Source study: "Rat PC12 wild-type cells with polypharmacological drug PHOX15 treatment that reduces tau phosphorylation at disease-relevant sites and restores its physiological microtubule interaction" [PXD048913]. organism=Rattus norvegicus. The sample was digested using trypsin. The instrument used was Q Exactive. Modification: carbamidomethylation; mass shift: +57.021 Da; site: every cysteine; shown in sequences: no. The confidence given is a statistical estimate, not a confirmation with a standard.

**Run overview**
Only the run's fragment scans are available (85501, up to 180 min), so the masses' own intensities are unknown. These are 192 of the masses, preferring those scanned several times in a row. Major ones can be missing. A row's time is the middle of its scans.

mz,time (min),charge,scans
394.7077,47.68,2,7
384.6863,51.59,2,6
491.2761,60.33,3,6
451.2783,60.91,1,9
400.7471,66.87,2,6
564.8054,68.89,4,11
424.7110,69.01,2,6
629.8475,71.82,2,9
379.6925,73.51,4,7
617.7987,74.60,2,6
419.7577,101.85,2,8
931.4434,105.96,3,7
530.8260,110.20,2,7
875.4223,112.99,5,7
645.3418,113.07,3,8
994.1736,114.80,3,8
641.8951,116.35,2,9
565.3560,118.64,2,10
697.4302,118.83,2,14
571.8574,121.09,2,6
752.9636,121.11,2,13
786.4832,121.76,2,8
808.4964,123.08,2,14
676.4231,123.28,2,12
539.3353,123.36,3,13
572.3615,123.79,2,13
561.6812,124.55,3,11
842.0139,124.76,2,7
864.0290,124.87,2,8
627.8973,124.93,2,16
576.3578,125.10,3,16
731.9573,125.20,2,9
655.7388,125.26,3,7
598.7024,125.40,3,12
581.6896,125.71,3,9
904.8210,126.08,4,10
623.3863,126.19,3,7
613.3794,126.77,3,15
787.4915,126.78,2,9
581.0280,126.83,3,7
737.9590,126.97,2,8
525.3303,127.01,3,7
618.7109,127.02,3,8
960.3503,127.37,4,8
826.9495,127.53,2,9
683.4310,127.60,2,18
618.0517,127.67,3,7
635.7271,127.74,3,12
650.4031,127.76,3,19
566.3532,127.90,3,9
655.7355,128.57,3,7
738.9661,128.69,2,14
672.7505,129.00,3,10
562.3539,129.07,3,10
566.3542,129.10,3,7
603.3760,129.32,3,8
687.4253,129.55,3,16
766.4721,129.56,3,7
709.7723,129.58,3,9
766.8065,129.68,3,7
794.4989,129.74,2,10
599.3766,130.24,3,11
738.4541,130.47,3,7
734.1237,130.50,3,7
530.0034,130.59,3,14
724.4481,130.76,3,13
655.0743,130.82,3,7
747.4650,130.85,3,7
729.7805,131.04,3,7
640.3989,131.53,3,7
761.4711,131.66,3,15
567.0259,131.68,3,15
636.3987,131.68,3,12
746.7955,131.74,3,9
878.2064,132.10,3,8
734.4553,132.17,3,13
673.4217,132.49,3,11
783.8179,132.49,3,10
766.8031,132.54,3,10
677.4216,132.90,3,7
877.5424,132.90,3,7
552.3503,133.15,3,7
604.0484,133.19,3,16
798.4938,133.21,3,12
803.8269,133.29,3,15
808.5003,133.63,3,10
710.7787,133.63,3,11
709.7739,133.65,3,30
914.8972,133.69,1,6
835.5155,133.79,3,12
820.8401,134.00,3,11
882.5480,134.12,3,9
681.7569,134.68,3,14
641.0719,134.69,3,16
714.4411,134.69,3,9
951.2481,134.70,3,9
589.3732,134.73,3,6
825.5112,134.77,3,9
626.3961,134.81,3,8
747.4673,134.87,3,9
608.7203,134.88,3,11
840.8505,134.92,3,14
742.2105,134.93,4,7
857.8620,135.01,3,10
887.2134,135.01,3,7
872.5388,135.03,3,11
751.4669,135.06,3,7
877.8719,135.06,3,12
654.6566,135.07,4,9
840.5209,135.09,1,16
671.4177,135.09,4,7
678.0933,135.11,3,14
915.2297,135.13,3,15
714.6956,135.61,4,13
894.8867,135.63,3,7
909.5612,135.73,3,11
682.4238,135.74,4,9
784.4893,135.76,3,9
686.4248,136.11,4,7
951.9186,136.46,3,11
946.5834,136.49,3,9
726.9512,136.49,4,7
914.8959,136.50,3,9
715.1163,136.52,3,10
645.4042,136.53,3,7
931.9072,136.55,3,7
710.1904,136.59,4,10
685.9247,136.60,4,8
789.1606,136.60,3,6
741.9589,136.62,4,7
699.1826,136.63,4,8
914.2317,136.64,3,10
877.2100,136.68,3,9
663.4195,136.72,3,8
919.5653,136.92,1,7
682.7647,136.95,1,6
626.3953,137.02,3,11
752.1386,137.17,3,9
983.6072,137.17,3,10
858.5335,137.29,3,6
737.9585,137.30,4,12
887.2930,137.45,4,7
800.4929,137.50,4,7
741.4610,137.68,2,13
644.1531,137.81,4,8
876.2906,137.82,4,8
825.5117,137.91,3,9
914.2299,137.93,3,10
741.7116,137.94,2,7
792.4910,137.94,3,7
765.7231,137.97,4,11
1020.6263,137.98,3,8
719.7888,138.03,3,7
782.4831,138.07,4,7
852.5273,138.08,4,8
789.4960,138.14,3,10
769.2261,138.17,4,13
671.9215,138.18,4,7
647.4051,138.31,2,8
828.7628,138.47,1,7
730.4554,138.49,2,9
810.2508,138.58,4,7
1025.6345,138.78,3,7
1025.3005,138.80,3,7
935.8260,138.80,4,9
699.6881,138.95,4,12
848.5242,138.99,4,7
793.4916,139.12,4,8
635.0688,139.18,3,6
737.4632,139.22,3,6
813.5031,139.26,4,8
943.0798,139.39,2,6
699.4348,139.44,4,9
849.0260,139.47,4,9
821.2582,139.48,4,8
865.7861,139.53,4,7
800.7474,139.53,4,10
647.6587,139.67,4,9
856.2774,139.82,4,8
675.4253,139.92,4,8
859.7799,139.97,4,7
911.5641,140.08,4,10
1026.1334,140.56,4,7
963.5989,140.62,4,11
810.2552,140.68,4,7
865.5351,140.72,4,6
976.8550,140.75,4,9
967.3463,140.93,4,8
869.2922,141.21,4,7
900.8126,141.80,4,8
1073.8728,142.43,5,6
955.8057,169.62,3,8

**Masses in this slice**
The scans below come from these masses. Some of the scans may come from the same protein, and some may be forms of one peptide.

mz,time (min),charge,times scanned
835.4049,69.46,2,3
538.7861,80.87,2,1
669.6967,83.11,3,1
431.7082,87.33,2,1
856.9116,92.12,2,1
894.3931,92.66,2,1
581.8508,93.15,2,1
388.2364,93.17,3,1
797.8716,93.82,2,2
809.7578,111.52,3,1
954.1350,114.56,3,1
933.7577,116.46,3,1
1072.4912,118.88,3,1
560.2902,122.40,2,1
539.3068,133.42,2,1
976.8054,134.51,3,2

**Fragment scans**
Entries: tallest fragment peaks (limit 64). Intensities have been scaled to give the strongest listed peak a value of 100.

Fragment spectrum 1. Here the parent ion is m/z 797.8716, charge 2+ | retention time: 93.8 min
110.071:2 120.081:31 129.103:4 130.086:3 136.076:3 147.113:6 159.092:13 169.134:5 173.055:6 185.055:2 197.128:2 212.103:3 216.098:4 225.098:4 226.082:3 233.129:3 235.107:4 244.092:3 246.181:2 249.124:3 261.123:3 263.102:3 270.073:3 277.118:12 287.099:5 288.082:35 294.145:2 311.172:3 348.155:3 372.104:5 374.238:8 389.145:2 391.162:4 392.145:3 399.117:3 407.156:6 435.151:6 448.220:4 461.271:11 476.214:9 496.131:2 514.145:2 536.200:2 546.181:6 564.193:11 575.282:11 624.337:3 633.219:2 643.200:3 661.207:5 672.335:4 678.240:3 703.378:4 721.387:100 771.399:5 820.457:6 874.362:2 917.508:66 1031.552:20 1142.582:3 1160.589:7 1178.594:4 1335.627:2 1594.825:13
Fragment matches: y1 at 147.11, y2 at 246.18, y4 at 374.24, y5 at 461.27, y6 at 624.34, y7 at 721.39, y8 at 820.46, y9 at 917.51, y10 at 1031.55, y11 at 1160.59, b2 at 173.06, b3 at 288.08, b4 at 435.15, b5 at 564.19, b6 at 678.24, b8 at 874.36, y1-H2O at 129.10, y1-NH3 at 130.09, y7-H2O at 703.38, y11-H2O at 1142.58, b3-H2O at 270.07, b5-H2O at 546.18, b6-NH3 at 661.21, a4 at 407.16, a5 at 536.20, internal-PV-CO at 169.13, internal-PV at 197.13, internal-NP at 212.10, internal-SGA at 216.10, internal-EN-H2O at 226.08, internal-PY-CO at 233.13, internal-DF-CO at 235.11, internal-EN at 244.09, internal-FE-CO at 249.12, internal-PY at 261.12, internal-DF at 263.10, internal-FE at 277.12, internal-NPV at 311.17, internal-PYS at 348.16, internal-FEN at 391.16, internal-DFE at 392.15, internal-PYSGA at 476.21, internal-PYSGAV at 575.28, immonium F at 120.08, immonium Y at 136.08
Likeliest peptide: DGDFENPVPYSGAVK
P(correct): 99%

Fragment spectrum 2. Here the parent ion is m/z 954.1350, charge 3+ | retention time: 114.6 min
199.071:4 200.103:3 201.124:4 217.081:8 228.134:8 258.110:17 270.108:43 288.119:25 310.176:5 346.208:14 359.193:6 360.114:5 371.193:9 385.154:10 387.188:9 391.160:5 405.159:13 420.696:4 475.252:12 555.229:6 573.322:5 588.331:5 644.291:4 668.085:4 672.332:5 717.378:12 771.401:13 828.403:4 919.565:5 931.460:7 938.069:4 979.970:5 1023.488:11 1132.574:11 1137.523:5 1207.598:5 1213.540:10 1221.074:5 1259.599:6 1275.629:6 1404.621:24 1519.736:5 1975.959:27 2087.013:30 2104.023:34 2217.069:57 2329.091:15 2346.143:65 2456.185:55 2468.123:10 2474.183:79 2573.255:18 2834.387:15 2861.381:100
Fragment matches: y3 at 346.21, y4 at 475.25, y5 at 588.33, y6 at 717.38, y6^2 at 359.19, y10 at 1132.57, y16^2 at 931.46, y17 at 1975.96, y18 at 2104.02, y20 at 2346.14, y21 at 2474.18, y22 at 2573.26, b3 at 288.12, b4 at 387.19, b6 at 644.29, y7-NH3 at 828.40, y17-NH3^2 at 979.97, y20-NH3 at 2329.09, y21-H2O at 2456.19, b3-H2O at 270.11, internal-SE-H2O at 199.07, internal-AQ at 200.10, internal-SL at 201.12, internal-SE at 217.08, internal-VQ at 228.13, internal-QE at 258.11, internal-QEL at 371.19, internal-ETSS at 405.16
Likeliest peptide: ASEVQELQNDLDRETSSLQELEAQK
P(correct): 99%

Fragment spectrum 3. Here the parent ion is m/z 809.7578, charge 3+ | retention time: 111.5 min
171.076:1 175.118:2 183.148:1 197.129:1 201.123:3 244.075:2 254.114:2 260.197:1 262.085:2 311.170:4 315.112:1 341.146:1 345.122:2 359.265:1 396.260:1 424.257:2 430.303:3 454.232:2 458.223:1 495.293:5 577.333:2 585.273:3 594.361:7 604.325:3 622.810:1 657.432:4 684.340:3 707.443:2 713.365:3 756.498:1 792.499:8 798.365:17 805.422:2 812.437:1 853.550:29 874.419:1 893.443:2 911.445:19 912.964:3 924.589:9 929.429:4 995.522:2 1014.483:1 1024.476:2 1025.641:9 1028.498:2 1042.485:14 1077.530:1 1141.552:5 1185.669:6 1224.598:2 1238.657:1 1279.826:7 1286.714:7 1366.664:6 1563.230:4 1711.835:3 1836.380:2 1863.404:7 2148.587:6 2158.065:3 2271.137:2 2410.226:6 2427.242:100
Fragment matches: y2 at 260.20, y3 at 359.27, y4 at 430.30, y6 at 657.43, y7 at 756.50, y8 at 853.55, y9 at 924.59, y10 at 1025.64, y11 at 1185.67, y12 at 1286.71, b4 at 458.22, b7 at 798.37, b8 at 911.45, b9 at 1042.49, b10 at 1141.55, b8-H2O at 893.44, b9-H2O at 1024.48, b11-H2O at 1224.60, internal-PVN at 311.17, internal-PQD at 341.15, internal-PVNI at 424.26, internal-PQDL at 454.23, internal-PVNIA at 495.29, internal-PQDLM at 585.27, internal-PVNIAV at 594.36, internal-PQDLMV at 684.34
Likeliest peptide: (ac)-ASEKPQDLMVTCTAPVNIAVIK
P(correct): 99%

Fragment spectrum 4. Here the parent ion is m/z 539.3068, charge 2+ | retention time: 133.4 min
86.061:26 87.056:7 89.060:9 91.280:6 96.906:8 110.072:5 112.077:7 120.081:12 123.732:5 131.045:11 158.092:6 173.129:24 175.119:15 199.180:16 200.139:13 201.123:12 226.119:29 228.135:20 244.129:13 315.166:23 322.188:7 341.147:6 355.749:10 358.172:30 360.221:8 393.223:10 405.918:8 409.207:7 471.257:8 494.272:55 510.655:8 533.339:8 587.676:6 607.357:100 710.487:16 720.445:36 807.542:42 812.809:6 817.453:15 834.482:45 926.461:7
Fragment matches: y1 at 175.12, y2 at 322.19, y3 at 393.22, y4 at 494.27, y5 at 607.36, y6 at 720.45, y7 at 834.48, b1 at 131.05, b2 at 244.13, b3 at 358.17, b4 at 471.26, y1-NH3 at 158.09, y7-NH3 at 817.45, b2-H2O at 226.12, b3-NH3 at 341.15, internal-LN-CO at 200.14, internal-LN at 228.14, immonium N at 87.06, immonium F at 120.08
Likeliest peptide: (carb)-SLNILTAFR
P(correct): 85%

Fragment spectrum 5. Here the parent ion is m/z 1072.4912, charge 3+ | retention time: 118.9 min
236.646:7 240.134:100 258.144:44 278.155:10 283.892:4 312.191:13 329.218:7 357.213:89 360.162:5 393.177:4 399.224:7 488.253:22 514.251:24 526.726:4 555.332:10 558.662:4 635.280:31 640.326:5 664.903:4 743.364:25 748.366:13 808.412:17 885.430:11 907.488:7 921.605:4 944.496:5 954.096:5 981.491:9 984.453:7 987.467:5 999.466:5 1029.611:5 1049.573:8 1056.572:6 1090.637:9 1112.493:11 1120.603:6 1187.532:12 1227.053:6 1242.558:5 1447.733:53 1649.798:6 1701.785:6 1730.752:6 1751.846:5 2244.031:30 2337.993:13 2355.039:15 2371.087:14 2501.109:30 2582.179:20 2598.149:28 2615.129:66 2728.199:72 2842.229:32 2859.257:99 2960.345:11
Fragment matches: y2 at 278.16, y3 at 393.18, y5 at 635.28, y6 at 748.37, y7 at 885.43, y8 at 999.47, y10 at 1187.53, y20 at 2371.09, y22 at 2615.13, y23 at 2728.20, y24 at 2859.26, b2 at 258.14, b3 at 357.21, b4 at 488.25, y9-H2O at 1112.49, y22-NH3 at 2598.15, y24-NH3 at 2842.23, b2-H2O at 240.13, a3 at 329.22
Likeliest peptide: (carb)-TLVMLDEQGEQLDRVEEGMNHINQDMK
P(correct): 40%

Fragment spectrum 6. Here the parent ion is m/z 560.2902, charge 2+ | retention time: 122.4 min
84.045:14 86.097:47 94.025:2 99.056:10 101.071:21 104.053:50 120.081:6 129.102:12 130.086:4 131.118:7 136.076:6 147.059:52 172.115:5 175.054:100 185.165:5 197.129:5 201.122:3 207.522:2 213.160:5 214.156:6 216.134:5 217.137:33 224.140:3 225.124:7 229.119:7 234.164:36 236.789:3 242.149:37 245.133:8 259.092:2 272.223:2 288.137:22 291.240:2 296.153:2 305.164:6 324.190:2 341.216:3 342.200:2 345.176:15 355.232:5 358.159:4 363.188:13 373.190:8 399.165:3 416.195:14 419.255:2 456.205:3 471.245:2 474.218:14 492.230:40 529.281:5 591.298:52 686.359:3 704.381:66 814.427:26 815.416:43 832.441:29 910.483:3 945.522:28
Fragment matches: y3 at 363.19, y4 at 492.23, y5 at 591.30, y5^2 at 296.15, y6 at 704.38, y7 at 832.44, y8 at 945.52, b1 at 175.05, b2 at 288.14, b3 at 416.20, b4 at 529.28, y1-H2O at 129.10, y1-NH3 at 130.09, y2-H2O at 216.13, y3-H2O at 345.18, y4-H2O at 474.22, y7-H2O at 814.43, y7-NH3 at 815.42, b3-NH3 at 399.17, a1 at 147.06, internal-LV-CO at 185.17, internal-VE-CO at 201.12, internal-LV at 213.16, internal-LQ-CO at 214.16, internal-VE at 229.12, internal-LQ at 242.15, internal-EE at 259.09, internal-LVE-H2O at 324.19, internal-QLV at 341.22, internal-LVE at 342.20, internal-LQL at 355.23, internal-VEE at 358.16, internal-LVEE at 471.25, immonium E-H2O at 84.05, immonium L/I at 86.10, immonium Q at 101.07, immonium M at 104.05
Likeliest peptide: (carb)-MLQLVEESK
P(correct): 90%

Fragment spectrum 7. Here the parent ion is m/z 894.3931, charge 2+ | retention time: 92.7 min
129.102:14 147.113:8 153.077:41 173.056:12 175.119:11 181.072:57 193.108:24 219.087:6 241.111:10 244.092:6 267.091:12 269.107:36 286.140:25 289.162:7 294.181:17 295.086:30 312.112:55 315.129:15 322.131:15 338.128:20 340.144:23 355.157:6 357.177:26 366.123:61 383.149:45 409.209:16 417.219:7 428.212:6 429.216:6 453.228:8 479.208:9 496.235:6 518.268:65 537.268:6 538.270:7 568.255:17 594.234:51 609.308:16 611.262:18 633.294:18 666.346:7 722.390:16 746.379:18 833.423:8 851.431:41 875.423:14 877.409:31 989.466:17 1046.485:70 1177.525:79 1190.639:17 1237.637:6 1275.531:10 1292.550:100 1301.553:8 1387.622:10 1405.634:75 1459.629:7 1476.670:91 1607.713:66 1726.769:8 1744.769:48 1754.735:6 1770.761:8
Fragment matches: y1 at 175.12, y2 at 289.16, y3 at 417.22, y4 at 518.27, y5 at 633.29, y6 at 746.38, y7 at 875.42, y8 at 989.47, y9 at 1046.49, y10 at 1177.53, y11 at 1292.55, y12 at 1405.63, y13 at 1476.67, y14 at 1607.71, b1 at 181.07, b2 at 312.11, b3 at 383.15, b4 at 496.24, b5 at 611.26, y11-NH3 at 1275.53, y12-H2O at 1387.62, a1 at 153.08, a3 at 355.16, internal-NE at 244.09, internal-NEI at 357.18
Likeliest peptide: (carb)-HMALDMGNEIDTQNR
P(correct): 90%

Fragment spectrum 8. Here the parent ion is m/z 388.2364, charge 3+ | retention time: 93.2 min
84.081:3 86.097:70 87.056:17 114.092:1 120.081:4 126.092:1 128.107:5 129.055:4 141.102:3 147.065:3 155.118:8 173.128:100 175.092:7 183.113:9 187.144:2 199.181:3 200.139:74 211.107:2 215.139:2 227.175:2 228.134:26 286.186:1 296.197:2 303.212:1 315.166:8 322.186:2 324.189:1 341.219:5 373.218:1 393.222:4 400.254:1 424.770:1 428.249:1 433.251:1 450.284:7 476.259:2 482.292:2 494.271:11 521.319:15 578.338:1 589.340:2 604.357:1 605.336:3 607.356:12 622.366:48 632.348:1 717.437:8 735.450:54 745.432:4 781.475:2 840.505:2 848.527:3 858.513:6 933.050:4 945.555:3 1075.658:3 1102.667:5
Fragment matches: y2 at 303.21, y3 at 450.28, y4 at 521.32, y5 at 622.37, y6 at 735.45, y7 at 848.53, y7^2 at 424.77, y9 at 1075.66, b3 at 315.17, b4 at 428.25, y2-NH3 at 286.19, y3-NH3 at 433.25, y5-H2O at 604.36, y5-NH3 at 605.34, y6-H2O at 717.44, y8-NH3 at 945.56, b2-H2O at 183.11, a2 at 173.13, a4 at 400.25, internal-LT-CO at 187.14, internal-IL-CO at 199.18, internal-LN-CO at 200.14, internal-LT at 215.14, internal-IL at 227.18, internal-LN at 228.13, internal-LNI at 341.22, internal-TAFR at 476.26, immonium K-NH3 at 84.08, immonium L/I at 86.10, immonium N at 87.06, immonium F at 120.08
Likeliest peptide: SLNILTAFRK
P(correct): 99%

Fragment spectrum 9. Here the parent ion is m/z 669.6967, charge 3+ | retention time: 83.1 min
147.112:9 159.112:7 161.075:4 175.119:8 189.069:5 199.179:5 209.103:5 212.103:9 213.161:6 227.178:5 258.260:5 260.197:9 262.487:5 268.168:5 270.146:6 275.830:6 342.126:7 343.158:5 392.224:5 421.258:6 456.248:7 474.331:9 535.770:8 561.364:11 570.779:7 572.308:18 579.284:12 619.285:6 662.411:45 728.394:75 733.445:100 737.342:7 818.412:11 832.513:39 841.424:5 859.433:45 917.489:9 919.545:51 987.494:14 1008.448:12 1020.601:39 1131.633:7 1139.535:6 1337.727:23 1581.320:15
Fragment matches: y1 at 147.11, y2 at 260.20, y4 at 474.33, y5 at 561.36, y6 at 662.41, y7 at 733.45, y8 at 832.51, y9 at 919.55, y10 at 1020.60, b6 at 572.31, b8 at 728.39, b9 at 859.43, b10 at 987.49, y11-NH3 at 1131.63, b9-H2O at 841.42, b11-H2O^2 at 535.77, b12-H2O^2 at 579.28, internal-GM-CO at 161.08, internal-GM at 189.07
Likeliest peptide: KPTGSTVGMQTSVATSTLLK
P(correct): 99%

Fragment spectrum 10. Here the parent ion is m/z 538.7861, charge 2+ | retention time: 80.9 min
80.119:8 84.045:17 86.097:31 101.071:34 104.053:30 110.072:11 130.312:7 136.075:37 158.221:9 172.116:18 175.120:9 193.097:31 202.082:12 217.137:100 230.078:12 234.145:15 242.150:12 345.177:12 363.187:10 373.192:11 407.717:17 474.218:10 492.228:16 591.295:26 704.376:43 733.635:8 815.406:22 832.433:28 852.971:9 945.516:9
Compared with scan 6, this peptide measures about 43.01 Da lighter. Recurring here: that scan's y3, y4, y5, y6, y7 and y8. Shifted by that mass: scan 6's b3 to 373.19.
Fragment matches: y2 at 234.15, y3 at 363.19, y4 at 492.23, y5 at 591.30, y6 at 704.38, y7 at 832.43, y8 at 945.52, b3 at 373.19, y3-H2O at 345.18, y4-H2O at 474.22, y7-NH3 at 815.41, y7-H2O^2 at 407.72, a2 at 217.14, internal-LQ at 242.15, immonium E-H2O at 84.05, immonium L/I at 86.10, immonium Q at 101.07, immonium M at 104.05
Likeliest peptide: MLQLVEESK
P(correct): 99%

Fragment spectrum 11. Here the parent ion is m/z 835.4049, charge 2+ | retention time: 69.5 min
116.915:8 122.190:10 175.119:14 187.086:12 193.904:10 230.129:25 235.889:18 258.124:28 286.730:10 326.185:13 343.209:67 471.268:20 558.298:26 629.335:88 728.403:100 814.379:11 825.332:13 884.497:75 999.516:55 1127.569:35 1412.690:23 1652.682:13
Fragment matches: y1 at 175.12, y3 at 343.21, y4 at 471.27, y5 at 558.30, y6 at 629.34, y7 at 728.40, y9 at 884.50, y10 at 999.52, y11 at 1127.57, y14 at 1412.69, b2 at 258.12, y3-NH3 at 326.19, b8-H2O at 825.33, a2 at 230.13
Likeliest peptide: AWGNNQDGVVASQPAR
P(correct): 99%

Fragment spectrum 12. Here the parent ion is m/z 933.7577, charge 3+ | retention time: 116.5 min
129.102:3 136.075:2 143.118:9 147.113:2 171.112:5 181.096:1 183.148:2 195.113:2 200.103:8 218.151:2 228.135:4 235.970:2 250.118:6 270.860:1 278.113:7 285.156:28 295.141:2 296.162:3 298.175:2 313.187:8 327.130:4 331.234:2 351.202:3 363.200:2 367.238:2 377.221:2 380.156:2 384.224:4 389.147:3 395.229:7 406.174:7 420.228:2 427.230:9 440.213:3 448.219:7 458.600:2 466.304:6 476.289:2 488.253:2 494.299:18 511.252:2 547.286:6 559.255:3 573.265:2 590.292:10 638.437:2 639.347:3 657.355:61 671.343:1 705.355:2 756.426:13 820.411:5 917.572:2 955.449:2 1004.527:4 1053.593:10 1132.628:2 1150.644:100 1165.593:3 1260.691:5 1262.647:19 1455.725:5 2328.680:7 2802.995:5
Fragment matches: y3 at 363.20, y6 at 705.36, y8 at 955.45, y10 at 1165.59, y11 at 1262.65, immonium Y at 136.08
Likeliest peptide: DSNQFHATCLDTFPPISYLNDTSR
P(correct): 60%

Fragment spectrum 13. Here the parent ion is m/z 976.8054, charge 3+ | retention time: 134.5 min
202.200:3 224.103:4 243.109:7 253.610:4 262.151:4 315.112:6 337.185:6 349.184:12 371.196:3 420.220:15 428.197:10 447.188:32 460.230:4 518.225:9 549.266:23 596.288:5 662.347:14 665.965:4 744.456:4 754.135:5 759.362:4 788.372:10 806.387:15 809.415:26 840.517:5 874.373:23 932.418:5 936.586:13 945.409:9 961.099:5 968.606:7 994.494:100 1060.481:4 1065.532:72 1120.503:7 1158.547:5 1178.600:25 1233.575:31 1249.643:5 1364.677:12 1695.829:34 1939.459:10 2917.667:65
Fragment matches: y2 at 262.15, y3 at 349.18, y4 at 420.22, y5 at 549.27, y6 at 662.35, y7 at 809.42, y9 at 994.49, y10 at 1065.53, y12 at 1249.64, y13 at 1364.68, y16 at 1695.83, b3 at 243.11, b8 at 806.39, b12 at 1233.58, y8-H2O^2 at 460.23, b8-H2O at 788.37, internal-PGC at 315.11, internal-PGCL at 428.20, internal-PAYD at 447.19, internal-PAYDA at 518.23, internal-PGCLPA at 596.29
Likeliest peptide: GQGVYLGMPGCLPAYDALAGQFIEASSR
P(correct): 99%

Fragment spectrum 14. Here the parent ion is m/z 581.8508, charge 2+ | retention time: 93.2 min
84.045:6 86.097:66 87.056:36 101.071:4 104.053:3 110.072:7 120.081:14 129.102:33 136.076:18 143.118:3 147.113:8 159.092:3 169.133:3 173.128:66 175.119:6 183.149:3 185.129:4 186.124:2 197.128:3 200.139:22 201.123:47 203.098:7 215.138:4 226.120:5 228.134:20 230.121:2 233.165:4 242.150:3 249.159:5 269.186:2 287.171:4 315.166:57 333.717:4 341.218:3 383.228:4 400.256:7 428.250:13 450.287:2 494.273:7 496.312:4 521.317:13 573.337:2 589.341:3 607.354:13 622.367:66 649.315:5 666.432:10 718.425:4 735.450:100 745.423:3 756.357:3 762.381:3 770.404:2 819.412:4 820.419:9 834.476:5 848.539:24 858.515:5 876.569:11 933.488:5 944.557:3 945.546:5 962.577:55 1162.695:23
Same neutral mass as scan 8, at another charge and at about the same time. Shared peaks include scan 8's b3, b4, y3, y4, y5, y6 and y7.
Fragment matches: y1 at 147.11, y3 at 450.29, y4 at 521.32, y5 at 622.37, y6 at 735.45, y7 at 848.54, y8 at 962.58, b2 at 201.12, b3 at 315.17, b4 at 428.25, y1-H2O at 129.10, y6-NH3 at 718.43, y8-NH3 at 945.55, a2 at 173.13, a3 at 287.17, a4 at 400.26, parent-NH3^2 at 573.34, parent at 1162.70, internal-LT-H2O at 197.13, internal-LN-CO at 200.14, internal-LT at 215.14, internal-LN at 228.13, internal-LNI at 341.22, immonium L/I at 86.10, immonium N at 87.06, immonium F at 120.08
Likeliest peptide: SLNILTAFRK
P(correct): 99%

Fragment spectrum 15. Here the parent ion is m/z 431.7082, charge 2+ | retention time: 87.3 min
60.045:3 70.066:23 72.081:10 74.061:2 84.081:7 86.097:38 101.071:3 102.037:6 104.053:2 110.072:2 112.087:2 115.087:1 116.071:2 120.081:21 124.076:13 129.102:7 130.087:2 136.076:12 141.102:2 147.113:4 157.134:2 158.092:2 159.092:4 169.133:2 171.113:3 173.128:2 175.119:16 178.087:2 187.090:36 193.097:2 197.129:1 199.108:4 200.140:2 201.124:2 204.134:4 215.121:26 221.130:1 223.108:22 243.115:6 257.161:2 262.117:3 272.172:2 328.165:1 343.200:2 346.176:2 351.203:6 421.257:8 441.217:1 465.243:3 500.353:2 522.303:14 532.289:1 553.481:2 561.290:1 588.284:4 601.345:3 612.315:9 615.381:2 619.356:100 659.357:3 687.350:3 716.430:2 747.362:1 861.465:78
Fragment matches: y1 at 147.11, y2 at 204.13, y3 at 351.20, y4 at 465.24, y5 at 612.32, y1-H2O at 129.10, y1-NH3 at 130.09, a1 at 60.05, a2 at 223.11, immonium K-NH3 at 84.08, immonium F at 120.08, immonium Y at 136.08
Likeliest peptide: SYFNFGK
P(correct): 98%

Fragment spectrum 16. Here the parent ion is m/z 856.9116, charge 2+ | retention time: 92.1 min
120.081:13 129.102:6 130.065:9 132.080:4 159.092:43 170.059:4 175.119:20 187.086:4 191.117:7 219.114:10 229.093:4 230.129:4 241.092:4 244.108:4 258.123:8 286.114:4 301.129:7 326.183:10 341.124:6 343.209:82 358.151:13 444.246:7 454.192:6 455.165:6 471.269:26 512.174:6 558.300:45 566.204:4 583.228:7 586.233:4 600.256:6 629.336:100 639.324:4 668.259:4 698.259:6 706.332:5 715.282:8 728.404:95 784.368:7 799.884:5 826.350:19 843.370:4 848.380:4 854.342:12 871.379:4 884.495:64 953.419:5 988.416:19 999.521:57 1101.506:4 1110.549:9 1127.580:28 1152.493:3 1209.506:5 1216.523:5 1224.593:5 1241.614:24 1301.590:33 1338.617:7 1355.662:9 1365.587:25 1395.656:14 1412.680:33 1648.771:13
Against scan 11, the neutral mass is about 43.01 Da heavier. The peaks in common include that scan's y4, y5, y6, y7, y9, y10, y11 and y14. Moved by the same mass: scan 11's b2 to 301.13.
Fragment matches: y1 at 175.12, y3 at 343.21, y4 at 471.27, y5 at 558.30, y6 at 629.34, y7 at 728.40, y9 at 884.50, y10 at 999.52, y11 at 1127.58, y12 at 1241.61, y13 at 1355.66, y14 at 1412.68, y15^2 at 799.88, b2 at 301.13, b3 at 358.15, b5 at 586.23, y3-NH3 at 326.18, y11-NH3 at 1110.55, y12-NH3 at 1224.59, y14-NH3 at 1395.66, b4-NH3 at 455.17, internal-NN at 229.09, internal-WG at 244.11, internal-GNN at 286.11, immonium W at 159.09
Likeliest peptide: (carb)-AWGNNQDGVVASQPAR
P(correct): 80%

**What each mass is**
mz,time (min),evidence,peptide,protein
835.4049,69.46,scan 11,AWGNNQDGVVASQPAR,Snap25
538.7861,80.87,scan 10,MLQLVEESK,Snap25
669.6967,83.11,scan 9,KPTGSTVGMQTSVATSTLLK,Mvd
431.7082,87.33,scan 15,SYFNFGK,Tmem87a
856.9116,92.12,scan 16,(carb)-AWGNNQDGVVASQPAR (uncertain),"Snap25, if the peptide is right"
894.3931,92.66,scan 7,(carb)-HMALDMGNEIDTQNR,Snap25
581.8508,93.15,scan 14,SLNILTAFRK,Erp29
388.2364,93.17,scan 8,SLNILTAFRK,Erp29
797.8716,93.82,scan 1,DGDFENPVPYSGAVK,Erp29
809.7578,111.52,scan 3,(ac)-ASEKPQDLMVTCTAPVNIAVIK,Mvd
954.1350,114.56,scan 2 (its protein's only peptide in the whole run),ASEVQELQNDLDRETSSLQELEAQK,Eps15l1 (rests on one peptide)
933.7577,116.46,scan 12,DSNQFHATCLDTFPPISYLNDTSR (uncertain),"Mvd, if the peptide is right"
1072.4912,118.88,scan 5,(carb)-TLVMLDEQGEQLDRVEEGMNHINQDMK (only a guess),"a variant or close relative of Snap25, if the peptide is right"
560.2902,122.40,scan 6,(carb)-MLQLVEESK,Snap25
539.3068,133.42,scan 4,(carb)-SLNILTAFR,Erp29
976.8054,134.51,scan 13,GQGVYLGMPGCLPAYDALAGQFIEASSR,Erp29

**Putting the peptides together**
- Scans 1, 4, 8, 13 and 14: 4 peptides of Endoplasmic reticulum resident protein 29 (Erp29, P52555). These scans cover residues 123-137, 147-174 and 243-252 of its 260 residues.
- Scans 3 and 9: 2 peptides of Diphosphomevalonate decarboxylase (Mvd, Q62967). These scans cover residues 2-23 and 208-227 of its 401 residues. Scan 12 may belong here too.
- Scans 6, 7, 10 and 11: 3 peptides of Synaptosomal-associated protein 25 (Snap25, P60881). These scans cover residues 32-40, 104-119 and 162-176 of its 206 residues. Scans 5 and 16 may belong here too.